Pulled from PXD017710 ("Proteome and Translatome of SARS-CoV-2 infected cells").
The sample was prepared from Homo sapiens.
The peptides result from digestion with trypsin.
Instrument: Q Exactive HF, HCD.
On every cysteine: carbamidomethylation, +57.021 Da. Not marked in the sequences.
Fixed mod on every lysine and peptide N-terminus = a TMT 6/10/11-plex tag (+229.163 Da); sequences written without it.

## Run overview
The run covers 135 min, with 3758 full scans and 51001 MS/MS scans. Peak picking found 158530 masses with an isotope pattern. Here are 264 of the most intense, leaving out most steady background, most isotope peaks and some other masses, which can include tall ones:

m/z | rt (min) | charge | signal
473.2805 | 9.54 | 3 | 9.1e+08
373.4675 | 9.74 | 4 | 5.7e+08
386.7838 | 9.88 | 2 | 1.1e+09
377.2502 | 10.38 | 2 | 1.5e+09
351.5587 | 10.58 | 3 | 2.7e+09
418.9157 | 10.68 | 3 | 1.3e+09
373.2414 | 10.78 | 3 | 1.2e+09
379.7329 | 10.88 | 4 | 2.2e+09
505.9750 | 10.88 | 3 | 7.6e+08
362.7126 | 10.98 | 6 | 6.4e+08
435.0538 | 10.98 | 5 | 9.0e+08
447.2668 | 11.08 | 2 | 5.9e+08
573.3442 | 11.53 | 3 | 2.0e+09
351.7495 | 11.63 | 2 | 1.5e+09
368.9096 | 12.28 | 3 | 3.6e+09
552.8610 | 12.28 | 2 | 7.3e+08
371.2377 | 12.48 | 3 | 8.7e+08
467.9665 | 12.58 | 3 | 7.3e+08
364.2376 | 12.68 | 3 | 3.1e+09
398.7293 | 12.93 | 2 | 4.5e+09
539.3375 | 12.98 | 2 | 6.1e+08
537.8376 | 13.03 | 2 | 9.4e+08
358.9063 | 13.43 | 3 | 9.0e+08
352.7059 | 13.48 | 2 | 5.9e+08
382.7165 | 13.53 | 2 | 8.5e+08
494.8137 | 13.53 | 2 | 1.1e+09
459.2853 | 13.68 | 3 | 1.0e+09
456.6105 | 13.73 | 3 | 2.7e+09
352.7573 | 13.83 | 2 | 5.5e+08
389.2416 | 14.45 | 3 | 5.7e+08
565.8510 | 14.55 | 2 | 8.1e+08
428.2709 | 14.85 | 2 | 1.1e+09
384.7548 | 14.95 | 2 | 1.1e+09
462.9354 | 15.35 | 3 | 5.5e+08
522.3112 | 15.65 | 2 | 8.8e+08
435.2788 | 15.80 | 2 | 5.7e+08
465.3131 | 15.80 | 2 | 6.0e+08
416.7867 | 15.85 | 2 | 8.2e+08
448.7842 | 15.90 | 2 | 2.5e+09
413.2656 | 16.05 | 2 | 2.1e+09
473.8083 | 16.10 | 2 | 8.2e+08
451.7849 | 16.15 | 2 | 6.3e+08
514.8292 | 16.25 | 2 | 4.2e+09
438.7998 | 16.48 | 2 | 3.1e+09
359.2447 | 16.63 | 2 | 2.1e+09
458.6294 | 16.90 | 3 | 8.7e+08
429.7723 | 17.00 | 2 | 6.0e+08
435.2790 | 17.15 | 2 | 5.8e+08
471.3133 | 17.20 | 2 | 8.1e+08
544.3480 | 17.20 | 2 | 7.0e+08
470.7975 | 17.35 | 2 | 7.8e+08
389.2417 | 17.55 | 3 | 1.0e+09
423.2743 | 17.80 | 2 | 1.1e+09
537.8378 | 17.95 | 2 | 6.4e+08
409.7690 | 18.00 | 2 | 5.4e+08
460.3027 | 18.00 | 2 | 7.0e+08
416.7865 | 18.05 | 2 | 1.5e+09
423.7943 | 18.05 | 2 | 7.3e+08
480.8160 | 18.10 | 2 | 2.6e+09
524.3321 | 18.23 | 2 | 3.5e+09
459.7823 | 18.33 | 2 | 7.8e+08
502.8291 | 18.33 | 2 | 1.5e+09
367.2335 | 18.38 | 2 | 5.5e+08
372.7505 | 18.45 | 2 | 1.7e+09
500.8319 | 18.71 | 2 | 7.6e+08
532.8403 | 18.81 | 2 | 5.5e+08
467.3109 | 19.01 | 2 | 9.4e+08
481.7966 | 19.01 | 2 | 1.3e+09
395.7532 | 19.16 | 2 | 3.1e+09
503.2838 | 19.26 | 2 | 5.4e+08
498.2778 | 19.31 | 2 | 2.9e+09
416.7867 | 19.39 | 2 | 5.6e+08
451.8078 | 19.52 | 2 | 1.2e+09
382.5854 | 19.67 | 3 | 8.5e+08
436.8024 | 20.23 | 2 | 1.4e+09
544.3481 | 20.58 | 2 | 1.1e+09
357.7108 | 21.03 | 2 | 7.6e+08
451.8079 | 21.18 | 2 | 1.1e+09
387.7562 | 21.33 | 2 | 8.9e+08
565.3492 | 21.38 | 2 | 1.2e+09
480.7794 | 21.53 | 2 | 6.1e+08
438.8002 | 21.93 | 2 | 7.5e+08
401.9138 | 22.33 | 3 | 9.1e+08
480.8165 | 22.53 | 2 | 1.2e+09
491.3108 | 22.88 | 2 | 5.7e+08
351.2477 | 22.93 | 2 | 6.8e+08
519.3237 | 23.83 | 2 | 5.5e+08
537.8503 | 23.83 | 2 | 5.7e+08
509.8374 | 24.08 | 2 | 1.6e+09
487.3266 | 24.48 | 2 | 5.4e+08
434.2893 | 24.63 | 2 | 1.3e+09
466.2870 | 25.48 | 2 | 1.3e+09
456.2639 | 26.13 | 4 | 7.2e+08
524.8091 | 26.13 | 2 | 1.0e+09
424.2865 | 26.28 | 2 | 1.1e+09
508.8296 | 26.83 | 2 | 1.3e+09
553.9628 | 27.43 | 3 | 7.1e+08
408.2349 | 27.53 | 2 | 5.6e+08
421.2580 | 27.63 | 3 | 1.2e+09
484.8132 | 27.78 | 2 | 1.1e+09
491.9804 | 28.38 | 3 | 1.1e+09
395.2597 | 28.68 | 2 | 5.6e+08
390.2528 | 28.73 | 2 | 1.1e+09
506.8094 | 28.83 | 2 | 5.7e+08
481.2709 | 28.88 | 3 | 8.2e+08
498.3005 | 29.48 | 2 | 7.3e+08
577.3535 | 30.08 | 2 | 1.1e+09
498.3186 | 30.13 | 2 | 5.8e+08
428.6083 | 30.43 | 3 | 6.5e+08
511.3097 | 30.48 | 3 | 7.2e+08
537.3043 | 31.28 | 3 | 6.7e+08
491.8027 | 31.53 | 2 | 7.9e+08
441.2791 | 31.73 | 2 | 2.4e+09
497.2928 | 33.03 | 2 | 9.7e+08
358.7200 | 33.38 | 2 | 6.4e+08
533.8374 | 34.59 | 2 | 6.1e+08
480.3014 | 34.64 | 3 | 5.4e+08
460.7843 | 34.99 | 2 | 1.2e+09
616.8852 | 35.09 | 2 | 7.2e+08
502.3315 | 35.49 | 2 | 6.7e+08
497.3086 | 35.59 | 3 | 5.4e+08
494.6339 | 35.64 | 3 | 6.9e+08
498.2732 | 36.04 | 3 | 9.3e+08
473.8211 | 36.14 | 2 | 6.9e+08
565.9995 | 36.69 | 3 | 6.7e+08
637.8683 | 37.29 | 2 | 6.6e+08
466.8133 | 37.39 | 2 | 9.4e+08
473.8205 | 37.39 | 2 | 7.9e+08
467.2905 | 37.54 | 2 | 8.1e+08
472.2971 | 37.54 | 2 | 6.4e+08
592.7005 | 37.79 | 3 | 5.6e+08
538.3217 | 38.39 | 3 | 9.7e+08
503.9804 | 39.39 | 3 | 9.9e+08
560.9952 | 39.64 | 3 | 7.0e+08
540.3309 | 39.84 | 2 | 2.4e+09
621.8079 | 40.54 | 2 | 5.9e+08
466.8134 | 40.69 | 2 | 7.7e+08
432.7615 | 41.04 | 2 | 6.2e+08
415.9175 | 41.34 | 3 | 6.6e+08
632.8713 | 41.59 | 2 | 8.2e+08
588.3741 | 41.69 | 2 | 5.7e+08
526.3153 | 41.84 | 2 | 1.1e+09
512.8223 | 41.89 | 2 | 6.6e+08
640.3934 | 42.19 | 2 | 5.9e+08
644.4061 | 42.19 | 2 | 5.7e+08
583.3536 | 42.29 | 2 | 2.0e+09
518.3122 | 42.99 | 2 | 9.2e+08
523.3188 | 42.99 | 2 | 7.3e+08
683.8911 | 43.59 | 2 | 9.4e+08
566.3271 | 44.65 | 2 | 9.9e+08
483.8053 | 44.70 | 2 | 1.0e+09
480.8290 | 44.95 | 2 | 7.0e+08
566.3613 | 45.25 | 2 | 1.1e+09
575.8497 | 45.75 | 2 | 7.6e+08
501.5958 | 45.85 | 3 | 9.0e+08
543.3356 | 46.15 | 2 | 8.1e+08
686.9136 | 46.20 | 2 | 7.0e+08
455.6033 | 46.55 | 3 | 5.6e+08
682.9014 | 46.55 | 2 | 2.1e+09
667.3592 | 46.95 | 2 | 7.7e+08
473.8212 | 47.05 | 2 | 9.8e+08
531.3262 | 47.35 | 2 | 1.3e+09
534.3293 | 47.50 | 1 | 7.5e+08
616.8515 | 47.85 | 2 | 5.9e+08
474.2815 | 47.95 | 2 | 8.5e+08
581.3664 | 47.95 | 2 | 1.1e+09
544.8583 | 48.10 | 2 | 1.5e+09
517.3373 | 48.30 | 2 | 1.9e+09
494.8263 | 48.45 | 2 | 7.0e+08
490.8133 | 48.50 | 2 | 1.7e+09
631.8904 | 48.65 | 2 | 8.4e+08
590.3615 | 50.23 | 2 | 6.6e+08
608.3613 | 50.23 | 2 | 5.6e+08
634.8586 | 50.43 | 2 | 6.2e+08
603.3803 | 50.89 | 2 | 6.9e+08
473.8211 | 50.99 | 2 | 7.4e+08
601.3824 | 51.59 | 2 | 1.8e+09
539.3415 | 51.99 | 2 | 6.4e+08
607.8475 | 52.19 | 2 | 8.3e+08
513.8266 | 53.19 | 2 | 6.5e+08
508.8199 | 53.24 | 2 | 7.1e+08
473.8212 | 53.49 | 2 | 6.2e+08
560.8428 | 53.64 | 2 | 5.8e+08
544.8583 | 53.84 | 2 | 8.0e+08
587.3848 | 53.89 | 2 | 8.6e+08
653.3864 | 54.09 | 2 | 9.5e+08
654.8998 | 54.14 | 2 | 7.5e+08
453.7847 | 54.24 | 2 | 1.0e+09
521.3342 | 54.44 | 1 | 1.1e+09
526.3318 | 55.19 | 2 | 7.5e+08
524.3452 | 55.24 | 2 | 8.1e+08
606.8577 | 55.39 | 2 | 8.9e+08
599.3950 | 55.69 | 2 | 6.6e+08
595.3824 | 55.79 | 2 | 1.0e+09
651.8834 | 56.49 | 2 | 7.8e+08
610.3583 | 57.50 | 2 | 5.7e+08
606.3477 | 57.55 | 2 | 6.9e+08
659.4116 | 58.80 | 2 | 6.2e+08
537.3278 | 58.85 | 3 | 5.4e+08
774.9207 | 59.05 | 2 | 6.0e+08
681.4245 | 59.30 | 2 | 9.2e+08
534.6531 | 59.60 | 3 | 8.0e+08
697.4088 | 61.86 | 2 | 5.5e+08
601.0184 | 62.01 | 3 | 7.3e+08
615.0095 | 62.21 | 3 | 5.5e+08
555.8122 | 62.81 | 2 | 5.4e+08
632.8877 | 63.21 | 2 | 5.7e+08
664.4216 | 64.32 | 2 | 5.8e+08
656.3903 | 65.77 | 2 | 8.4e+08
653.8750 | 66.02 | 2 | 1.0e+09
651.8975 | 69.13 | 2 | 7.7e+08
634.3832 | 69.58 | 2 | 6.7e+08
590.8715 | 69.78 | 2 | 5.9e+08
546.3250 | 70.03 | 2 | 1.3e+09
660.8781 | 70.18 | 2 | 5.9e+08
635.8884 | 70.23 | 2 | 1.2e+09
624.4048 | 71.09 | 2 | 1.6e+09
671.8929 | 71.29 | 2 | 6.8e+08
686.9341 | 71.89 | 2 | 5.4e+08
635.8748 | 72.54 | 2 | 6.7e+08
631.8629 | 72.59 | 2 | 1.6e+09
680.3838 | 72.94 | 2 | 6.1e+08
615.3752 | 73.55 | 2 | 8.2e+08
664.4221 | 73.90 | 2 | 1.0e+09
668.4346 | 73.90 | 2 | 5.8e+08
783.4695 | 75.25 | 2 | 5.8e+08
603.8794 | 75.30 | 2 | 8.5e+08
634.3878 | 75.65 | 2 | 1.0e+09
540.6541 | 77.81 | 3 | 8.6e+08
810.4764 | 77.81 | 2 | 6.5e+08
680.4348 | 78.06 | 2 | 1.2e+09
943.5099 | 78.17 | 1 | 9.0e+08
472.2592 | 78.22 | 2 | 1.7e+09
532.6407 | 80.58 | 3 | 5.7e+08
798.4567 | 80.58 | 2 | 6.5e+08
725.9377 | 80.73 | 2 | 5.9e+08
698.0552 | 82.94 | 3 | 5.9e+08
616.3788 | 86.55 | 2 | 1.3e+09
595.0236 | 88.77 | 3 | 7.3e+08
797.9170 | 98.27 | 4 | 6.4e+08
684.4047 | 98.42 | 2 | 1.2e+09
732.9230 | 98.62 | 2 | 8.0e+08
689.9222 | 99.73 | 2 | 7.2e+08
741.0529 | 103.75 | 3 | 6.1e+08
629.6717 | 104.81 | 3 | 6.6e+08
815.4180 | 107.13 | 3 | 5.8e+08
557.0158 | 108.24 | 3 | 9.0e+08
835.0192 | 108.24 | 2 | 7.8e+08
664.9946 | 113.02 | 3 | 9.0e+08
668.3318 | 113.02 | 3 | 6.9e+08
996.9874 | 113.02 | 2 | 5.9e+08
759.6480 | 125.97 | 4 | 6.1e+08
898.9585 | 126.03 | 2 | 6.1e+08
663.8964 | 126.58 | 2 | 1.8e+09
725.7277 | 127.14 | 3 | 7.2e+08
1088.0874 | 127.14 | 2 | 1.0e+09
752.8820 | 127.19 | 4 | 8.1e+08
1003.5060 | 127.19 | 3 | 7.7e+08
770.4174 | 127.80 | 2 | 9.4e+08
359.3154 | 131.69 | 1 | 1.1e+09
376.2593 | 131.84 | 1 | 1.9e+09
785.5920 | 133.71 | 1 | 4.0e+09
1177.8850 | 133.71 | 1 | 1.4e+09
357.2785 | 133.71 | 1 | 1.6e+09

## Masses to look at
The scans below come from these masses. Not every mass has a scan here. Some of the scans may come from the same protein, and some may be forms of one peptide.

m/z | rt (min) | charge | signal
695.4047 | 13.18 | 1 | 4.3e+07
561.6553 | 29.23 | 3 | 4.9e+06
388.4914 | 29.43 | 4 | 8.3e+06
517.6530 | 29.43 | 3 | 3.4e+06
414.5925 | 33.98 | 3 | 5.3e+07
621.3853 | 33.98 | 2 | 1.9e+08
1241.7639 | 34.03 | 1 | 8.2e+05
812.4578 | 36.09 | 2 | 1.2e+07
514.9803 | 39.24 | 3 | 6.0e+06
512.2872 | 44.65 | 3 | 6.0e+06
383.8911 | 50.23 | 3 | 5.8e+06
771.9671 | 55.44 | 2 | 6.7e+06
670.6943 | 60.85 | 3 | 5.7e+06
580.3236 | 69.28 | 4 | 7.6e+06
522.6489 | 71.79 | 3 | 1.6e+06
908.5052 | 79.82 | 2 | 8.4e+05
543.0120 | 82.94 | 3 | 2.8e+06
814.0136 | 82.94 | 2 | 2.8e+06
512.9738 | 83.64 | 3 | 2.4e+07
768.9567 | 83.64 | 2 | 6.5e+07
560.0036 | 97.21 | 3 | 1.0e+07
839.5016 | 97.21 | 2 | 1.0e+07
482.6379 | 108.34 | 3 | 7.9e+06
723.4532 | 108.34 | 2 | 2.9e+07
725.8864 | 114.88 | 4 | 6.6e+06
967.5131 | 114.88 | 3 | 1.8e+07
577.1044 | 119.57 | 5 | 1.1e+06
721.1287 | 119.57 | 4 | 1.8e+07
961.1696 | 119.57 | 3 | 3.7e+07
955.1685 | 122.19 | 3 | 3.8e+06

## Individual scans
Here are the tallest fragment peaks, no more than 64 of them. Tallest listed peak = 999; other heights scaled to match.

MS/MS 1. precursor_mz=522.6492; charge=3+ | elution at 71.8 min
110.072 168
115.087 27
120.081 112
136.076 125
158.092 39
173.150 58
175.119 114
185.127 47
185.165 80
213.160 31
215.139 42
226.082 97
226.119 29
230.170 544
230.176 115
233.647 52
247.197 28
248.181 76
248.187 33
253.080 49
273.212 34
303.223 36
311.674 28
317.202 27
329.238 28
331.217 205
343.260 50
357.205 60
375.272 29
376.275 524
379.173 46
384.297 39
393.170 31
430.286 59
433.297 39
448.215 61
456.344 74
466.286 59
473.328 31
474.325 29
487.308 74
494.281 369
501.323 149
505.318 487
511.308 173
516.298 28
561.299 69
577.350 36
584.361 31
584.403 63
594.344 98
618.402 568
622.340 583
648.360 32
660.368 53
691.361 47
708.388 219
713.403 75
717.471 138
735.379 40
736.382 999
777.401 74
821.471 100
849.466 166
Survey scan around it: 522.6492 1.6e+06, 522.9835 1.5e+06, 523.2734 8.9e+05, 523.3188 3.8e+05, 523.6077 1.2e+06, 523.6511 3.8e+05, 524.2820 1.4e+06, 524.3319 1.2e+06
Candidate sequences:
* TYQNLVIEK - 0.99
Labelled peaks: {"736.38": "b4", "622.34": "b3", "618.40": "y3", "230.17": "whole tag", "376.28": "y1", "505.32": "y2", "494.28": "b2", "708.39": "a4", "331.22": "b1", "849.47": "b5", "717.47": "y4", "136.08": "imm Y", "821.47": "a5", "594.34": "a3", "185.17": "internal LV-CO", "487.31": "y2-H2O", "466.29": "a2", "303.22": "a1", "213.16": "internal LV"}

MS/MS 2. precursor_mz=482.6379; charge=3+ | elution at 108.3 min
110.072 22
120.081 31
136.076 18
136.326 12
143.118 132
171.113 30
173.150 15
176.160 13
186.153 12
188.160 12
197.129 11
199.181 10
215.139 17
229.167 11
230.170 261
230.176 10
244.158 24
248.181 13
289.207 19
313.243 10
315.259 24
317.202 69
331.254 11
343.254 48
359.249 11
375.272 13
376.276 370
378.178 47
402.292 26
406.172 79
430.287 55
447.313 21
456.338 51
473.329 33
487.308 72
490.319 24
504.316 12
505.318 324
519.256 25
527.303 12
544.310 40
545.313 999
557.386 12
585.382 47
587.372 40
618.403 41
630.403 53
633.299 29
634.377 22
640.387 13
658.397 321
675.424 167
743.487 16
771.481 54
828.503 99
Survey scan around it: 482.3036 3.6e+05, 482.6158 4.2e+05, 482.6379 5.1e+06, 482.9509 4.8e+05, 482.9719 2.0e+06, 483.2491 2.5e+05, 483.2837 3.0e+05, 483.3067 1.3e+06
Candidate sequences:
* SLDLLGLEK - 0.99
Labelled peaks: {"545.31": "b3", "376.28": "y1", "505.32": "y2", "658.40": "b4", "230.17": "whole tag", "675.42": "y4", "143.12": "internal LG-CO", "828.50": "b6", "487.31": "y2-H2O", "317.20": "b1", "430.29": "b2", "771.48": "b5", "630.40": "a4", "618.40": "y3", "171.11": "internal LG", "402.29": "a2", "244.16": "y2-H2O++", "289.21": "a1", "743.49": "a5", "640.39": "b4-H2O", "527.30": "b3-H2O", "359.25": "y1-NH3"}

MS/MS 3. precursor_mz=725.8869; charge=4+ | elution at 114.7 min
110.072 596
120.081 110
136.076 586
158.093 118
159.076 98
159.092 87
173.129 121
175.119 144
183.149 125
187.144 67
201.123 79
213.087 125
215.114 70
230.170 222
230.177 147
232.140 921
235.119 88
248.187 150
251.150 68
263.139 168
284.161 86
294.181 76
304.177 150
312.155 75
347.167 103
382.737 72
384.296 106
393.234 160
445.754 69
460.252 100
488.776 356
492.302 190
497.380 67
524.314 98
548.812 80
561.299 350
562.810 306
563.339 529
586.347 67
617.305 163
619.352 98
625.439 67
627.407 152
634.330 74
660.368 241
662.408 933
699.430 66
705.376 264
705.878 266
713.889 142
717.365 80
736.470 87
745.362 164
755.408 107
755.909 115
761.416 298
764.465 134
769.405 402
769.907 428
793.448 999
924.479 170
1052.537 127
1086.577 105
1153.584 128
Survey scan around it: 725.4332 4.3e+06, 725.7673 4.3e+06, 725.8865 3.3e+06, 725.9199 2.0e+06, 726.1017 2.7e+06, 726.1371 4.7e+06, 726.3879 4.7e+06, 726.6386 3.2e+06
Candidate sequences:
* YVAVMPPHIGDQPLTGAYTVTLDGR - 0.99
Labelled peaks: {"793.45": "b5", "662.41": "b4", "232.14": "y2", "110.07": "imm H", "136.08": "imm Y", "563.34": "b3", "769.91": "b12++ 13C", "769.41": "b12++", "561.30": "y5", "562.81": "b8++", "761.42": "y7", "705.88": "b11++ 13C", "705.38": "b11++", "660.37": "y6", "230.17": "whole tag", "492.30": "b2", "924.48": "y8", "617.31": "internal PPHIGD", "393.23": "b1", "175.12": "y1", "1153.58": "y11", "1052.54": "y10", "173.13": "internal TV-CO", "158.09": "y1-NH3", "347.17": "y3", "460.25": "y4", "159.08": "internal TG", "619.35": "b9++", "235.12": "internal PH", "201.12": "internal TV", "215.11": "y2-NH3", "251.15": "internal HI"}

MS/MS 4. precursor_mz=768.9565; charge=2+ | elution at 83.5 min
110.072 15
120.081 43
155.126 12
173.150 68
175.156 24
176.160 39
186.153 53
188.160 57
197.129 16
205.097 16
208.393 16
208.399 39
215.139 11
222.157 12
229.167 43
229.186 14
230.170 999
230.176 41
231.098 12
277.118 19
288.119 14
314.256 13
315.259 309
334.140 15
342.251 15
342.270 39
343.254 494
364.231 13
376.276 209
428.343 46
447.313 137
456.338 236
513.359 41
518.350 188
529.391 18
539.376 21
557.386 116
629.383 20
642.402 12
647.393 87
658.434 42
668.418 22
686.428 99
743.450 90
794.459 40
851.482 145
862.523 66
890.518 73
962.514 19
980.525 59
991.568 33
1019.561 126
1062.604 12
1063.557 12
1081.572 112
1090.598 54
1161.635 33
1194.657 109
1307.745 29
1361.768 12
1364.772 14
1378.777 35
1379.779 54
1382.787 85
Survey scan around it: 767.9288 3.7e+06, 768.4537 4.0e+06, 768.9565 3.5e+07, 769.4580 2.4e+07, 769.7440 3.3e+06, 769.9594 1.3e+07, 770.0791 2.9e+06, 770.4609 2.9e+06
Candidate sequences:
* IITEGFEAAK - 0.99
Labelled peaks: {"230.17": "whole tag", "343.25": "b1", "315.26": "a1", "456.34": "b2", "376.28": "y1", "518.35": "y3", "851.48": "y6", "447.31": "y2", "1019.56": "b7", "557.39": "b3", "1081.57": "y8", "1194.66": "y9", "686.43": "b4", "743.45": "b5", "647.39": "y4", "890.52": "b6", "862.52": "a6", "980.53": "y7", "1090.60": "b8", "428.34": "a2", "120.08": "imm F", "658.43": "a4", "794.46": "y5", "991.57": "a7", "1161.64": "b9", "668.42": "b4-H2O", "539.38": "b3-H2O", "629.38": "y4-H2O", "277.12": "internal FE", "962.51": "y7-H2O", "529.39": "a3", "205.10": "internal GF", "197.13": "internal IT-H2O", "334.14": "internal EGF", "288.12": "internal TEG", "1062.60": "a8", "1063.56": "y8-H2O", "231.10": "internal TE", "215.14": "internal IT"}

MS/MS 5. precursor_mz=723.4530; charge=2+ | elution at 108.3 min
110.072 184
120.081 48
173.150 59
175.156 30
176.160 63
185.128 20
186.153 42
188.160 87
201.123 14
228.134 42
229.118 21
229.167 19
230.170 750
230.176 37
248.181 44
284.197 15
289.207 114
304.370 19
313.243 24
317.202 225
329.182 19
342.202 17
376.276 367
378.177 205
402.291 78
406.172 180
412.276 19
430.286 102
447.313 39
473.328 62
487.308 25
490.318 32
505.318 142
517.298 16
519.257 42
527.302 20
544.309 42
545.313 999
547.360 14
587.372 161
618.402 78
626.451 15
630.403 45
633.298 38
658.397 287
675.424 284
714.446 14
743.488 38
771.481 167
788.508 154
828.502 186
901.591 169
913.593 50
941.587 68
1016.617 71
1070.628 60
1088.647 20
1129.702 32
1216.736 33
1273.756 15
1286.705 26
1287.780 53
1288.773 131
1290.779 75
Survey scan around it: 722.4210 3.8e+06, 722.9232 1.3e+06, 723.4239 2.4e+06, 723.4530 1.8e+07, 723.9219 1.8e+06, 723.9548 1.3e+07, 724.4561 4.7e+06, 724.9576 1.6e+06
Same neutral mass as scan 2, at another charge and at about the same time. Recurring here: that scan's b3, b4, b5, b6, y1, y2, y3 and y4.
Candidate sequences:
* SLDLLGLEK - 0.99
Labelled peaks: {"545.31": "b3", "230.17": "whole tag", "376.28": "y1", "658.40": "b4", "675.42": "y4", "317.20": "b1", "828.50": "b6", "901.59": "y6", "771.48": "b5", "788.51": "y5", "505.32": "y2", "289.21": "a1", "430.29": "b2", "618.40": "y3", "402.29": "a2", "1016.62": "y7", "941.59": "b7", "1070.63": "b8", "913.59": "a7", "630.40": "a4", "743.49": "a5", "1129.70": "y8", "487.31": "y2-H2O", "229.12": "internal LD", "527.30": "b3-H2O", "412.28": "b2-H2O", "342.20": "internal LDL", "284.20": "internal LLG", "714.45": "parent-H2O++", "201.12": "internal LD-CO"}

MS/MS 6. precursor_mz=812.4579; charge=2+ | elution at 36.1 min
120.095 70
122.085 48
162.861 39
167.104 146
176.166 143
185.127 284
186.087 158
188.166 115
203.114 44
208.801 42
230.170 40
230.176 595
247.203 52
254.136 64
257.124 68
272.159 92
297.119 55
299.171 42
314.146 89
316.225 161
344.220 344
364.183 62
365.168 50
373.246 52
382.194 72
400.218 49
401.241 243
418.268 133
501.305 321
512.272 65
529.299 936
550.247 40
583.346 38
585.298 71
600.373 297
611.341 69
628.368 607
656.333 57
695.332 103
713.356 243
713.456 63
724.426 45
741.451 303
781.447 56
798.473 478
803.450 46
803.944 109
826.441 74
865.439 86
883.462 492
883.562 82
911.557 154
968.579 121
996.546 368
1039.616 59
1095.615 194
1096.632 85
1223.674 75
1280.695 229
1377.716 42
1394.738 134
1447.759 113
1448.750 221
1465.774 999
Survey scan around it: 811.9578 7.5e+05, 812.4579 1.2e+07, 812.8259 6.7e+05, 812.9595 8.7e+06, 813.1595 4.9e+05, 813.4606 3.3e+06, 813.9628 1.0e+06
Candidate sequences: none found

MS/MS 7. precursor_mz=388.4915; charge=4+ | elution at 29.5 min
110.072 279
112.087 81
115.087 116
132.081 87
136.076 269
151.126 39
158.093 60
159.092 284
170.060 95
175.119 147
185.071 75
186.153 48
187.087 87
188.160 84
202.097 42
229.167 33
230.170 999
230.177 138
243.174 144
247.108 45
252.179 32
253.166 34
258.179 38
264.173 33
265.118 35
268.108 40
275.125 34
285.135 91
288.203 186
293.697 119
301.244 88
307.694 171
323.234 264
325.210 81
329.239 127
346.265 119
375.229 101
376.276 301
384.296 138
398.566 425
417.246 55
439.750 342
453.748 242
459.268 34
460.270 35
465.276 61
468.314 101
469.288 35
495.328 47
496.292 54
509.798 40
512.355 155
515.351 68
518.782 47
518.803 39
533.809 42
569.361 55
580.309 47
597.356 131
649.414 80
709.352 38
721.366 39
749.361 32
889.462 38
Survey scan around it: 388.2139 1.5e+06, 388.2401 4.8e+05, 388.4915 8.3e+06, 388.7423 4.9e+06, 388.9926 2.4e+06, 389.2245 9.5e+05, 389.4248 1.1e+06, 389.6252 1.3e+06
Candidate sequences:
* VREYELRK - 0.99
Labelled peaks: {"230.17": "whole tag", "376.28": "y1", "136.08": "imm Y", "323.23": "y3++", "453.75": "b5++", "307.69": "b3++", "243.17": "b2++", "597.36": "b3-NH3", "329.24": "b1", "468.31": "b2-NH3", "301.24": "a1", "112.09": "imm R-NH3", "515.35": "y2-NH3", "533.81": "y6++", "258.18": "y2-NH3++", "889.46": "b5-NH3", "469.29": "y5++"}

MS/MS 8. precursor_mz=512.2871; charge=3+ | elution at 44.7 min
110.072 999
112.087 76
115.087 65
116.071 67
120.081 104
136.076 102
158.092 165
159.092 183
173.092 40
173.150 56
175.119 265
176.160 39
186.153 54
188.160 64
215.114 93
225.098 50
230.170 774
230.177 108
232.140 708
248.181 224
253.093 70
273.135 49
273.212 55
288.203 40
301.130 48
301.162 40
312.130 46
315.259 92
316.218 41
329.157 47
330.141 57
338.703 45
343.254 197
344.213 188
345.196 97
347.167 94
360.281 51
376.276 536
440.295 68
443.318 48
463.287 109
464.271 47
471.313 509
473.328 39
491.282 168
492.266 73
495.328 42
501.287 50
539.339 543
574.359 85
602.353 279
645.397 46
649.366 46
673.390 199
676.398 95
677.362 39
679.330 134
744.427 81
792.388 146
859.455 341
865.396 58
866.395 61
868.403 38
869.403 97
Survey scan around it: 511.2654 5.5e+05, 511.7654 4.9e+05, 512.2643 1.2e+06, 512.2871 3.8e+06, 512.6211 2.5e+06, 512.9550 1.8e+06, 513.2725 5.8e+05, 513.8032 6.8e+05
Candidate sequences:
* LQMAADHYK - 0.99
Labelled peaks: {"110.07": "imm H", "230.17": "whole tag", "539.34": "y2", "376.28": "y1", "471.31": "b2", "859.46": "b6", "602.35": "b3", "673.39": "b4", "343.25": "b1", "136.08": "imm Y", "676.40": "y3", "315.26": "a1", "574.36": "a3", "744.43": "b5", "253.09": "internal DH", "225.10": "internal DH-CO", "273.14": "internal HY-CO", "443.32": "a2", "301.13": "internal HY", "645.40": "a4", "338.70": "y3++"}

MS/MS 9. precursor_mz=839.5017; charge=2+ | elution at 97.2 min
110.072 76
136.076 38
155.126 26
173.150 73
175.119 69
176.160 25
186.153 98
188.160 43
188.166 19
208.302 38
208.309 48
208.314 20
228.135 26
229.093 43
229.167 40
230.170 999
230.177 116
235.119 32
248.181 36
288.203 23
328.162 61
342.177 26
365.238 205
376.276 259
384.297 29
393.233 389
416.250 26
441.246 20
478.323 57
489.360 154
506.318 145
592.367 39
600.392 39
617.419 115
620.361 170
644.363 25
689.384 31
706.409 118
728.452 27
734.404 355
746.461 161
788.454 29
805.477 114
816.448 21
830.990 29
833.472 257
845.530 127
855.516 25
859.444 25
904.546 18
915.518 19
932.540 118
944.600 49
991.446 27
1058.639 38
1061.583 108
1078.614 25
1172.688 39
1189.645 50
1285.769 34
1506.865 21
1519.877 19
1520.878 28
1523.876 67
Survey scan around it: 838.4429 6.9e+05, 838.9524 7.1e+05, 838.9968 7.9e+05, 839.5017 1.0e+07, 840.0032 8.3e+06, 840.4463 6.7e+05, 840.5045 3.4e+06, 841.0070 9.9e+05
Candidate sequences:
* YLNNVVEQLK - 0.99
Labelled peaks: {"230.17": "whole tag", "393.23": "b1", "734.40": "b4", "376.28": "y1", "833.47": "b5", "365.24": "a1", "620.36": "b3", "746.46": "y4", "489.36": "y2", "506.32": "b2", "845.53": "y5", "706.41": "a4", "932.54": "b6", "617.42": "y3", "805.48": "a5", "1061.58": "b7", "328.16": "internal NNV", "478.32": "a2", "1189.65": "b8", "944.60": "y6", "229.09": "internal NN", "1172.69": "y8", "600.39": "y3-NH3", "592.37": "a3", "136.08": "imm Y", "1058.64": "y7", "1285.77": "y9", "830.99": "parent-NH3++", "728.45": "y4-H2O", "228.14": "internal LN", "342.18": "internal LNN", "816.45": "b5-NH3", "441.25": "internal LNNV", "915.52": "b6-NH3", "904.55": "a6"}

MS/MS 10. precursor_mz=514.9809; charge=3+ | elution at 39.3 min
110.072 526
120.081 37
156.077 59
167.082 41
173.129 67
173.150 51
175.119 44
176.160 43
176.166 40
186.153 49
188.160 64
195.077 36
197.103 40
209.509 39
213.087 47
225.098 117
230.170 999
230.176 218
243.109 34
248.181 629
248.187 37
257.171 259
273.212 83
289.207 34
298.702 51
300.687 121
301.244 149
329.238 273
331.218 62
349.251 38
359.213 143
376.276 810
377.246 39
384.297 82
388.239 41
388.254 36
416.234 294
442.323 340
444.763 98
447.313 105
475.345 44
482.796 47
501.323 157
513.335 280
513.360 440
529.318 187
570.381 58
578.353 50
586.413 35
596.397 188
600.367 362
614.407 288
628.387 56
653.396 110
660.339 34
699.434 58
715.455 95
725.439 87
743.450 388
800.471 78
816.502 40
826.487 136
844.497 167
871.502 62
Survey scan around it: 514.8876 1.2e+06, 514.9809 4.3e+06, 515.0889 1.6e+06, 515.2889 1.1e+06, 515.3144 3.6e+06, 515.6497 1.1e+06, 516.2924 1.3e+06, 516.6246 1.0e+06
Candidate sequences:
* VLATETVSHK - 0.99
Labelled peaks: {"230.17": "whole tag", "376.28": "y1", "110.07": "imm H", "513.36": "b3", "743.45": "b5", "600.37": "y3", "442.32": "b2", "614.41": "b4", "513.34": "y2", "329.24": "b1", "257.17": "y2++", "596.40": "b4-H2O", "844.50": "b6", "301.24": "a1", "826.49": "b6-H2O", "300.69": "y3++", "225.10": "internal SH", "715.46": "a5", "725.44": "b5-H2O", "699.43": "y4", "197.10": "internal SH-CO", "816.50": "a6", "586.41": "a4"}

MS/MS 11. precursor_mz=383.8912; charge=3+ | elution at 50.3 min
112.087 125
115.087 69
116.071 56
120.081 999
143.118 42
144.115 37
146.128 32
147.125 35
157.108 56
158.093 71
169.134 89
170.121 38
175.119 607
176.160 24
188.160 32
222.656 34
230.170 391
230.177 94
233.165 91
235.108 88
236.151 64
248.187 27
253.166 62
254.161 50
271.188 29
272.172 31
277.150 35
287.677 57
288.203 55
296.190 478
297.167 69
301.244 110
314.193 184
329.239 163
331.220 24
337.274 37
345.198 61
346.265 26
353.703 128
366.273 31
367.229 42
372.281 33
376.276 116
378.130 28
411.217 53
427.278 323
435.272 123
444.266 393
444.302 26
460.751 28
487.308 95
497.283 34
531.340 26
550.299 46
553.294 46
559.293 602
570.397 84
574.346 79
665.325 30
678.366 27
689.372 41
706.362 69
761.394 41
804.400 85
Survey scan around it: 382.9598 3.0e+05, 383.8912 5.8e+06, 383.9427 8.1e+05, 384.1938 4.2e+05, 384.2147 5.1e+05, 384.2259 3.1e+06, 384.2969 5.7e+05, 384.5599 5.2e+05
Candidate sequences:
* VDDFLRR - 0.99
Labelled peaks: {"120.08": "imm F", "175.12": "y1", "559.29": "b3", "296.19": "y4++", "444.27": "b2", "230.17": "whole tag", "427.28": "y3-NH3", "314.19": "y2-NH3", "329.24": "b1", "353.70": "y5++", "112.09": "imm R-NH3", "301.24": "a1", "804.40": "y6-NH3", "574.35": "y4-NH3", "158.09": "y1-NH3", "706.36": "b4", "287.68": "y4-NH3++", "157.11": "y1-H2O", "411.22": "y6++", "689.37": "y5-NH3", "222.66": "y3++", "378.13": "internal DDF", "678.37": "a4", "444.30": "y3", "331.22": "y2"}

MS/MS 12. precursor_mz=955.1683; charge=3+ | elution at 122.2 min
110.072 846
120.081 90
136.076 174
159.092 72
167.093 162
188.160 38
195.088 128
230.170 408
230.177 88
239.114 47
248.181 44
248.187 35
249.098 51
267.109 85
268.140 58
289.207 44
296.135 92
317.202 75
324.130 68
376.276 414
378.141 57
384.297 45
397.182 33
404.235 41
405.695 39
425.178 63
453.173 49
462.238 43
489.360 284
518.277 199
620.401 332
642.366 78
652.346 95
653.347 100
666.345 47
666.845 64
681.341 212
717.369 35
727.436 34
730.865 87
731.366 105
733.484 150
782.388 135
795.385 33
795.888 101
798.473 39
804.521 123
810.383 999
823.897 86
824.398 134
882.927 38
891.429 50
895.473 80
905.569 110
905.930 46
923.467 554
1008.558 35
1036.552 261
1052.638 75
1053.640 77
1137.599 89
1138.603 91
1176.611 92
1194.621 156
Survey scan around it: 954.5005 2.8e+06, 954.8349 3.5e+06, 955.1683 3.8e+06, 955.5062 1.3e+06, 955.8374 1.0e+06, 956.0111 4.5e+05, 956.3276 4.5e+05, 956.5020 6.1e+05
Candidate sequences:
* SSNYEIITGHEEGYFTAIMLK as its M+2 isotope - 0.99
Labelled peaks: {"810.38": "b5", "110.07": "imm H", "923.47": "b6", "376.28": "y1", "230.17": "whole tag", "620.40": "y3", "489.36": "y2", "1036.55": "b7", "681.34": "b4", "518.28": "b3", "136.08": "imm Y", "167.09": "internal GH-CO", "1194.62": "b9", "733.48": "y4", "782.39": "a5", "824.40": "b13++ 13C", "195.09": "internal GH", "804.52": "y5", "905.57": "y6", "731.37": "b11++ 13C", "795.89": "b12++ 13C", "653.35": "a4", "1176.61": "b9-H2O", "296.14": "internal TGH", "1138.60": "b8 13C", "120.08": "imm F", "1137.60": "b8", "730.87": "b11++", "823.90": "b13++", "267.11": "internal HE", "895.47": "a6", "1053.64": "y7 13C", "317.20": "b1", "1052.64": "y7", "324.13": "internal GHE", "666.85": "b10++ 13C", "425.18": "internal TGHE", "249.10": "internal HE-H2O", "453.17": "internal GHEE", "666.35": "b10++", "239.11": "internal HE-CO", "289.21": "a1", "404.24": "b2", "1008.56": "a7", "795.39": "b12++"}

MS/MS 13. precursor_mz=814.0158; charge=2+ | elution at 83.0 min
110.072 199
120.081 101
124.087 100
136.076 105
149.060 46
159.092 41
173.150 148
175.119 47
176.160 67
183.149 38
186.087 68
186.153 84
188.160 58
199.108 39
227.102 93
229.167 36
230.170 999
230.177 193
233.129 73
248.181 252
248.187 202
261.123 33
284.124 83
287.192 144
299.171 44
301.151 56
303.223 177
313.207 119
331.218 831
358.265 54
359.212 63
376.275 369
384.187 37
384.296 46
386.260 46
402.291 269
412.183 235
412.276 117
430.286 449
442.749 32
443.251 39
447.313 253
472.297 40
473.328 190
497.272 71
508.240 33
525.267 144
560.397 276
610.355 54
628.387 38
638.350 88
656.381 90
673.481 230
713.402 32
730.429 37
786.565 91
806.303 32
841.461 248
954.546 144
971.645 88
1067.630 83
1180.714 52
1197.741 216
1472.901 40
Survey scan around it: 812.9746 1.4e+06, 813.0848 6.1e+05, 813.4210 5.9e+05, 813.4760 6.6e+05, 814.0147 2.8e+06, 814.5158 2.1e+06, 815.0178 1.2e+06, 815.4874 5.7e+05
Candidate sequences:
* TVPEGQIILAK - 0.99
Labelled peaks: {"230.17": "whole tag", "331.22": "b1", "430.29": "b2", "376.28": "y1", "560.40": "y3", "402.29": "a2", "447.31": "y2", "841.46": "b6", "412.18": "internal PEGQ", "673.48": "y4", "1197.74": "y9", "303.22": "a1", "954.55": "b7", "525.27": "internal PEGQI", "412.28": "b2-H2O", "227.10": "internal PE", "786.57": "y5", "656.38": "b4", "638.35": "internal PEGQII", "971.65": "y7", "1067.63": "b8", "284.12": "internal PEG", "186.09": "internal GQ", "358.27": "y1-H2O", "1180.71": "b9", "299.17": "internal GQI", "199.11": "internal PE-CO", "628.39": "a4", "713.40": "b5"}

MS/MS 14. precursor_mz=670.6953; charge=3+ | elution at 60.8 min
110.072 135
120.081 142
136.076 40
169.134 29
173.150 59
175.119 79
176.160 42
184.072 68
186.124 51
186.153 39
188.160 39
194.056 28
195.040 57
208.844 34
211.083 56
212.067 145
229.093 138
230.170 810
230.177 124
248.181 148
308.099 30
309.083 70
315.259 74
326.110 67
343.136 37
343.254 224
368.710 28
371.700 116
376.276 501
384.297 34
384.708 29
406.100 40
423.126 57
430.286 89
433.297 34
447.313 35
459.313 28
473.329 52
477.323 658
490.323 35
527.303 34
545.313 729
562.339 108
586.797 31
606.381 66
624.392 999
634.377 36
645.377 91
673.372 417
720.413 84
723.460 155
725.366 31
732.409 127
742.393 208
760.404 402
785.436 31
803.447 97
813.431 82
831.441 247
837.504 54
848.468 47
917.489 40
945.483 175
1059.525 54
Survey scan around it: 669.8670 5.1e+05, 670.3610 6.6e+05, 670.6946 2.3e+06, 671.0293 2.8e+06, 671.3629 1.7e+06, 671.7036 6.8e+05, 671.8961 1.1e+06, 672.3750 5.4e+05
Candidate sequences:
* LSDQSANNNNVFTK - 0.99
Labelled peaks: {"624.39": "y3", "230.17": "whole tag", "545.31": "b3", "477.32": "y2", "376.28": "y1", "673.37": "b4", "760.40": "b5", "831.44": "b6", "343.25": "b1", "742.39": "b5-H2O", "945.48": "b7", "723.46": "y4", "120.08": "imm F", "229.09": "internal NN", "732.41": "a5", "803.45": "a6", "645.38": "a4", "430.29": "b2", "813.43": "b6-H2O", "315.26": "a1", "606.38": "y3-H2O", "837.50": "y5", "1059.53": "b8", "917.49": "a7", "343.14": "internal NNN", "527.30": "b3-H2O", "459.31": "y2-H2O"}

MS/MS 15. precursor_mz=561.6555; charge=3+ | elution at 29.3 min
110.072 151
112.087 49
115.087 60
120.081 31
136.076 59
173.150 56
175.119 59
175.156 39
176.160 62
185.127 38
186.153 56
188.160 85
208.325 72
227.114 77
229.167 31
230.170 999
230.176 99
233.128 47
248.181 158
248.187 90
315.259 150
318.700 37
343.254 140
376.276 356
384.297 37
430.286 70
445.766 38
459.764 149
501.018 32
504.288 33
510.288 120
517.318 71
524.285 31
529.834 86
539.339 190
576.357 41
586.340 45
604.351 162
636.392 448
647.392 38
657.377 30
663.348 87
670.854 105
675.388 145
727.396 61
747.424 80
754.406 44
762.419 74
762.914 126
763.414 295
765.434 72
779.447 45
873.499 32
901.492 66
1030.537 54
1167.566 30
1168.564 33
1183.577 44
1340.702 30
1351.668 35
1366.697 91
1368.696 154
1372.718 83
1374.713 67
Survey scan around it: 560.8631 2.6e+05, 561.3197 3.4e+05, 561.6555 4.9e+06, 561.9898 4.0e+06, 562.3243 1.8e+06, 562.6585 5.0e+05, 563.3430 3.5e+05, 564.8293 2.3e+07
Candidate sequences:
* LSSSASREPYK - 0.99
Labelled peaks: {"230.17": "whole tag", "636.39": "y3", "376.28": "y1", "539.34": "y2", "604.35": "b4", "315.26": "a1", "459.76": "b7++", "675.39": "b5", "343.25": "b1", "670.85": "y10++", "747.42": "y4-H2O", "762.42": "b6", "765.43": "y4", "517.32": "b3", "430.29": "b2", "901.49": "b7-NH3", "136.08": "imm Y", "1030.54": "b8-NH3", "112.09": "imm R-NH3", "586.34": "b4-H2O", "576.36": "a4", "647.39": "a5", "318.70": "y3++", "524.29": "b8++", "657.38": "b5-H2O", "1340.70": "y10"}

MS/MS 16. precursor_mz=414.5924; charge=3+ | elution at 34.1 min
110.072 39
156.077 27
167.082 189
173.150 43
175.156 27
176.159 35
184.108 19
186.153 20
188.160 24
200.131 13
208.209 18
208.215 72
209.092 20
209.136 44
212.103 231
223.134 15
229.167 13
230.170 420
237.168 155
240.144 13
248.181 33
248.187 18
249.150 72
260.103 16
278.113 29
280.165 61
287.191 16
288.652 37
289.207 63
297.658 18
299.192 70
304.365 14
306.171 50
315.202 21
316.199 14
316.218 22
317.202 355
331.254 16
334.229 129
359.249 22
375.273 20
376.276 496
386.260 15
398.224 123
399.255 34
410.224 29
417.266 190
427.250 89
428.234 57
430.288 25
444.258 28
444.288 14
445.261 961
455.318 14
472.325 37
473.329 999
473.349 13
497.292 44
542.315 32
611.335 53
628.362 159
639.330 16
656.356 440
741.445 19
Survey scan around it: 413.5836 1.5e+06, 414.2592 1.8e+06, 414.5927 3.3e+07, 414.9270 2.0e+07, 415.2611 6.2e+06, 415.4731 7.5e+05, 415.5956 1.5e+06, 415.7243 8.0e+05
Candidate sequences:
* SQPNIPK - 0.99
Labelled peaks: {"473.33": "y2", "445.26": "b2", "376.28": "y1", "656.36": "b4", "230.17": "whole tag", "317.20": "b1", "212.10": "internal PN", "417.27": "a2", "628.36": "a4", "237.17": "y2++", "427.25": "b2-H2O", "289.21": "a1", "428.23": "b2-NH3", "399.26": "y5++", "542.32": "b3", "359.25": "y1-NH3", "184.11": "internal PN-CO", "639.33": "b4-NH3", "455.32": "y2-H2O"}

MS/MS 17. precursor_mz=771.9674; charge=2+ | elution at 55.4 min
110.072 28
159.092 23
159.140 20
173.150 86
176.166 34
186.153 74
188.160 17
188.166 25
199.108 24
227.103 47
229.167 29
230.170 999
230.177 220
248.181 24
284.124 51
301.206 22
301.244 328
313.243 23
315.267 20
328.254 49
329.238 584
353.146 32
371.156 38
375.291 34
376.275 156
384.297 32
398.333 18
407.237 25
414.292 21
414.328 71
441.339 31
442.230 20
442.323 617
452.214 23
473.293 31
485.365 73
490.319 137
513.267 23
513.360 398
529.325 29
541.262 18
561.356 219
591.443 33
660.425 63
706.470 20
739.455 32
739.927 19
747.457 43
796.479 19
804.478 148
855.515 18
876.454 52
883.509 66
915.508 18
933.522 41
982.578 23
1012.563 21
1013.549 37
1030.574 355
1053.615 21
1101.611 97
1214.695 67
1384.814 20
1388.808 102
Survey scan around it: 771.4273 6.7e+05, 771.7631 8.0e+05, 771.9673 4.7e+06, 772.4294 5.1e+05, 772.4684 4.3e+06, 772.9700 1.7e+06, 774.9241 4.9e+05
Same neutral mass as scan 10, in a different charge state, but 16 min later. Recurring here: scan 10's b1, b2, b3 and y1.
Candidate sequences:
* VLATETVSHK - 0.85
Labelled peaks: {"230.17": "whole tag", "442.32": "b2", "329.24": "b1", "513.36": "b3", "1030.57": "y7", "301.24": "a1", "376.28": "y1", "1101.61": "y8", "485.37": "a3", "414.33": "a2", "1214.70": "y9", "1013.55": "y7-NH3", "110.07": "imm H", "1012.56": "y7-H2O"}

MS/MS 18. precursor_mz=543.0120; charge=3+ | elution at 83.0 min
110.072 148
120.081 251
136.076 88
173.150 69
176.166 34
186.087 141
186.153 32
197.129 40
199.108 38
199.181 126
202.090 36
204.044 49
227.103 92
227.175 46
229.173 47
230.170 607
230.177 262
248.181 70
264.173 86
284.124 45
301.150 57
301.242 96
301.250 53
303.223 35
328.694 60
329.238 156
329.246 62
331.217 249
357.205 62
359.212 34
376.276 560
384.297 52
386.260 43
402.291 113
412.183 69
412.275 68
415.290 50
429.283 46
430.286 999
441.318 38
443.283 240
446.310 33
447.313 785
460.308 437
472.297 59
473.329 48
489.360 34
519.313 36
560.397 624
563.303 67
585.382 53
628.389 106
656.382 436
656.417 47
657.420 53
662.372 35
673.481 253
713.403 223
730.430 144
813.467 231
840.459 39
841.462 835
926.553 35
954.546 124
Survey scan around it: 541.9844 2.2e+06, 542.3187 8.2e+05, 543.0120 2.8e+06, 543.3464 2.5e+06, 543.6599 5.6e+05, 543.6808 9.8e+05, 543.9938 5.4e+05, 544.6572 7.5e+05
Same neutral mass as scan 13, at another charge and at about the same time. Recurring here: that scan's b4, b5, b6, b7, y1, y2, y3 and y4.
Candidate sequences:
* TVPEGQIILAK - 0.99
Labelled peaks: {"430.29": "b2", "841.46": "b6", "447.31": "y2", "560.40": "y3", "230.17": "whole tag", "376.28": "y1", "656.38": "b4", "673.48": "y4", "331.22": "b1", "813.47": "a6", "713.40": "b5", "186.09": "internal GQ", "199.18": "internal II-CO", "954.55": "b7", "402.29": "a2", "628.39": "a4", "227.10": "internal PE", "412.18": "internal PEGQ", "412.28": "b2-H2O", "227.18": "internal II", "284.12": "internal PEG", "197.13": "internal VP", "199.11": "internal PE-CO", "926.55": "a7", "303.22": "a1"}

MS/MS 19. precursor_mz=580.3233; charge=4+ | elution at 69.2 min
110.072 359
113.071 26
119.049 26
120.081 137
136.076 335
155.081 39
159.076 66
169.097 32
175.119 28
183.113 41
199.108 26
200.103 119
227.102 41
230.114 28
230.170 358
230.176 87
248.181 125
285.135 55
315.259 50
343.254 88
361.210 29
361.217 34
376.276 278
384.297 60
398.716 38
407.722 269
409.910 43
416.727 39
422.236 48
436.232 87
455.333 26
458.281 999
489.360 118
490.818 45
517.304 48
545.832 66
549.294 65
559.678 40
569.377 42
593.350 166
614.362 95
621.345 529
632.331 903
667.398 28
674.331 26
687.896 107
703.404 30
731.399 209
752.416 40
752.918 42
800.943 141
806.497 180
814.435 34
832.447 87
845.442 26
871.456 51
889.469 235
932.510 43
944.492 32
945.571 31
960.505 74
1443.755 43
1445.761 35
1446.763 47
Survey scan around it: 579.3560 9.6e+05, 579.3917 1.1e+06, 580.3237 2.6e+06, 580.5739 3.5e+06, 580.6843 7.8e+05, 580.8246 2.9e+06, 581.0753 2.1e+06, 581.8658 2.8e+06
Candidate sequences:
* IDYPPEFHQRPGYLK - 0.99
Labelled peaks: {"458.28": "b2", "621.35": "b3", "110.07": "imm H", "230.17": "whole tag", "136.08": "imm Y", "376.28": "y1", "806.50": "y5", "593.35": "a3", "800.94": "y11++", "120.08": "imm F", "489.36": "y2", "687.90": "y9++", "614.36": "y8++", "343.25": "b1", "545.83": "y7++", "285.14": "internal FH", "315.26": "a1", "409.91": "y8+++", "752.92": "y10++ 13C", "227.10": "internal PE", "752.42": "y10++", "155.08": "internal PG", "944.49": "b6", "945.57": "y6-NH3", "199.11": "internal PE-CO"}

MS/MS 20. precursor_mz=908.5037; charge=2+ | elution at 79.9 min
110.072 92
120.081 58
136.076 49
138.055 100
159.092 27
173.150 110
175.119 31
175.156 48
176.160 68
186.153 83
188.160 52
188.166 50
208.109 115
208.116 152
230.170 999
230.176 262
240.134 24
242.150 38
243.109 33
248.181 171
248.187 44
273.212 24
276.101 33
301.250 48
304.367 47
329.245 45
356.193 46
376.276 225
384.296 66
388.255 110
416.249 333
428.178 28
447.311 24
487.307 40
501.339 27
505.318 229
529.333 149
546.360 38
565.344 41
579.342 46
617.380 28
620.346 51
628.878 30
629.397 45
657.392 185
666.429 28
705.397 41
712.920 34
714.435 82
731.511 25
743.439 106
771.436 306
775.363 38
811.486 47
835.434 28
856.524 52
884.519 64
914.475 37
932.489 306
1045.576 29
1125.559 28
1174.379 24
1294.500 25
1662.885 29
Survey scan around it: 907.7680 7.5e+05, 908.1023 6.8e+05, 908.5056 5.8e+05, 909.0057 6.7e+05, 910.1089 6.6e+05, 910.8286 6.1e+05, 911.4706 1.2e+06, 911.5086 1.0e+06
Candidate sequences:
* WLQNIPSQDEK - 0.99
Labelled peaks: {"230.17": "whole tag", "416.25": "b1", "932.49": "y6", "771.44": "b4", "505.32": "y2", "376.28": "y1", "657.39": "b3", "529.33": "b2", "388.26": "a1", "743.44": "a4", "884.52": "b5", "856.52": "a5", "620.35": "y3", "356.19": "internal LQN", "629.40": "a3", "487.31": "y2-H2O", "914.48": "y6-H2O", "1045.58": "y7", "835.43": "y5", "428.18": "internal PSQD", "501.34": "a2", "159.09": "imm W"}

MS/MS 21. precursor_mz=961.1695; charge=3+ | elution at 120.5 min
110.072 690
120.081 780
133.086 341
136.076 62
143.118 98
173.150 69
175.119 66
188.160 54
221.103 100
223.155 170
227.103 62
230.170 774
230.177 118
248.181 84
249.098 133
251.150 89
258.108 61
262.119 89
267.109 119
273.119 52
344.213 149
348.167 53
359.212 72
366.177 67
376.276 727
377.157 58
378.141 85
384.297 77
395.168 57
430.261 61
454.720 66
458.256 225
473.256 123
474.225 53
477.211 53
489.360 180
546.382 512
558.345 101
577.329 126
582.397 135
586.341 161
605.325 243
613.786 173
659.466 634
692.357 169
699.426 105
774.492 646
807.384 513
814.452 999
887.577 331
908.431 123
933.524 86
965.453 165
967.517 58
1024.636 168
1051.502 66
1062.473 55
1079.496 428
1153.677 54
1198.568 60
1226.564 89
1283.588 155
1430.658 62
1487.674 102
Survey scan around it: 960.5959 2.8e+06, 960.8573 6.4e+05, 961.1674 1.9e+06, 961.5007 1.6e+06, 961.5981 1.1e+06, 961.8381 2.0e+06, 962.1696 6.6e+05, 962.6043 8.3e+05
Candidate sequences:
* NNFSDTGNFGFGIQEHIDLGIK - 0.99
Labelled peaks: {"120.08": "imm F", "230.17": "whole tag", "376.28": "y1", "110.07": "imm H", "774.49": "y5", "659.47": "y4", "807.38": "b5", "546.38": "y3", "1079.50": "b8", "887.58": "y6", "605.33": "b3", "458.26": "b2", "489.36": "y2", "223.16": "internal HI-CO", "692.36": "b4", "1024.64": "y7", "965.45": "b7", "1283.59": "b10", "344.21": "b1", "249.10": "internal EH-H2O", "577.33": "a3", "908.43": "b6", "267.11": "internal EH", "1487.67": "b12", "262.12": "internal NF", "251.15": "internal HI", "1226.56": "b9", "366.18": "internal HID", "1051.50": "a8", "1430.66": "b11", "258.11": "internal QE", "430.26": "a2", "1198.57": "a9", "377.16": "internal QEH-H2O", "395.17": "internal QEH", "1062.47": "b8-NH3", "1153.68": "y8", "273.12": "internal TGN"}

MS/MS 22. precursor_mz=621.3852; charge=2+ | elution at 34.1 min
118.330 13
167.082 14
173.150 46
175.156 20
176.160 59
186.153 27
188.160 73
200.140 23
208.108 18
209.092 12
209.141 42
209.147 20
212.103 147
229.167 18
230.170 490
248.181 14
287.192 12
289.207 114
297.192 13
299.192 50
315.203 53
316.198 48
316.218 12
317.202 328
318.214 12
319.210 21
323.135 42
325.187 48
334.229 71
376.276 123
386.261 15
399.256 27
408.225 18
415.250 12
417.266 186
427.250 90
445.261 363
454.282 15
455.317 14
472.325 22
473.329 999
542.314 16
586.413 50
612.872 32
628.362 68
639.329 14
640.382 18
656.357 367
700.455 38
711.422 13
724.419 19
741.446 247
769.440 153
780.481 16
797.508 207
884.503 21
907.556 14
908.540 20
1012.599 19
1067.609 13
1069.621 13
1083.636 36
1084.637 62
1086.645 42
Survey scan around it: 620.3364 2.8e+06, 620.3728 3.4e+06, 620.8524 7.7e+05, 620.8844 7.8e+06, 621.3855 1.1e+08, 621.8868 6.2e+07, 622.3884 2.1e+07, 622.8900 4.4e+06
Same neutral mass as scan 16, at another charge and at about the same time. Recurring here: that scan's b1, b2, b3, b4, y1, y2 and y5++.
Candidate sequences:
* SQPNIPK - 0.99
Labelled peaks: {"473.33": "y2", "230.17": "whole tag", "656.36": "b4", "445.26": "b2", "317.20": "b1", "741.45": "a5", "797.51": "y5", "417.27": "a2", "769.44": "b5", "212.10": "internal PN", "376.28": "y1", "289.21": "a1", "427.25": "b2-H2O", "628.36": "a4", "586.41": "y3", "325.19": "internal PNI", "700.46": "y4", "612.87": "parent-NH3++", "399.26": "y5++", "908.54": "y6-NH3", "780.48": "y5-NH3", "542.31": "b3", "455.32": "y2-H2O", "639.33": "b4-NH3"}

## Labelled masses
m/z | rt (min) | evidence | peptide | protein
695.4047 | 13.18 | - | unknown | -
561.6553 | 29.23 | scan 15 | LSSSASREPYK | YTHDC1
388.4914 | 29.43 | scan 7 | VREYELRK | RPL11
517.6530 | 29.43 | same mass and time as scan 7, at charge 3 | VREYELRK | RPL11
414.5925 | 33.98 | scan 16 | SQPNIPK | DHCR7
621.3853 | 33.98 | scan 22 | SQPNIPK | DHCR7
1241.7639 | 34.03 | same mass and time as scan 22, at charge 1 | SQPNIPK | DHCR7
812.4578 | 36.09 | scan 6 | unknown | -
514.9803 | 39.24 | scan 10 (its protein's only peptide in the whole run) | VLATETVSHK | RLIG1 (rests on one peptide)
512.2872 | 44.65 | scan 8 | LQMAADHYK | TAX1BP1
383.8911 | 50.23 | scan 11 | VDDFLRR | YTHDC1
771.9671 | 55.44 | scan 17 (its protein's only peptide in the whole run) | VLATETVSHK | RLIG1 (rests on one peptide)
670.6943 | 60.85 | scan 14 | LSDQSANNNNVFTK | TAX1BP1
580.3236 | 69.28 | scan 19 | IDYPPEFHQRPGYLK | YTHDC1
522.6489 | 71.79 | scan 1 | TYQNLVIEK | KNTC1
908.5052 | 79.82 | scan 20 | WLQNIPSQDEK | KNTC1
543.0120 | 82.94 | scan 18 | TVPEGQIILAK | KNTC1
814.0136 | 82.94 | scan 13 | TVPEGQIILAK | KNTC1
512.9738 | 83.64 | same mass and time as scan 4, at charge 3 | IITEGFEAAK | CCT6A
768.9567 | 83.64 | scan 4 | IITEGFEAAK | CCT6A
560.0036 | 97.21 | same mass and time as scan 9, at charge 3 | YLNNVVEQLK | MAD2L1
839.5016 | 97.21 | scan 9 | YLNNVVEQLK | MAD2L1
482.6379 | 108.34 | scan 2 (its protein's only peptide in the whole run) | SLDLLGLEK | TDP2 (rests on one peptide)
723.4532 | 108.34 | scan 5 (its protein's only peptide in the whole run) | SLDLLGLEK | TDP2 (rests on one peptide)
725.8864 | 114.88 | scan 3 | YVAVMPPHIGDQPLTGAYTVTLDGR | BLVRB
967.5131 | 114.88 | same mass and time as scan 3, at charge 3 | YVAVMPPHIGDQPLTGAYTVTLDGR | BLVRB
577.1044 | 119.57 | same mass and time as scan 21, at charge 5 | NNFSDTGNFGFGIQEHIDLGIK | RPL11
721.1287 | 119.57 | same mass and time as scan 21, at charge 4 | NNFSDTGNFGFGIQEHIDLGIK | RPL11
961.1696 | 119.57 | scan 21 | NNFSDTGNFGFGIQEHIDLGIK | RPL11
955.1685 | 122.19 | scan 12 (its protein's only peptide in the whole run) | SSNYEIITGHEEGYFTAIMLK as its M+2 isotope | TDP2 (rests on one peptide)

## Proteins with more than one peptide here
- Scans 1, 13, 18 and 20: 3 peptides of Kinetochore-associated protein 1 (KNTC1, P50748). These scans cover residues 135-143, 615-625 and 1718-1728 of its 2209 residues.
- Scans 2, 5 and 12: 2 peptides of Tyrosyl-DNA phosphodiesterase 2 (TDP2, O95551). These scans cover residues 165-185 and 333-341 of its 362 residues.
- Scans 7 and 21: 2 peptides of Large ribosomal subunit protein uL5 (RPL11, P62913). These scans cover residues 89-118 of its 178 residues.
- Scans 8 and 14: 2 peptides of Tax1-binding protein 1 (TAX1BP1, Q86VP1). These scans cover residues 442-450 and 466-479 of its 789 residues.
- Scans 11, 15 and 19: 3 peptides of YTH domain-containing protein 1 (YTHDC1, Q96MU7). These scans cover residues 117-127, 551-565 and 660-666 of its 727 residues.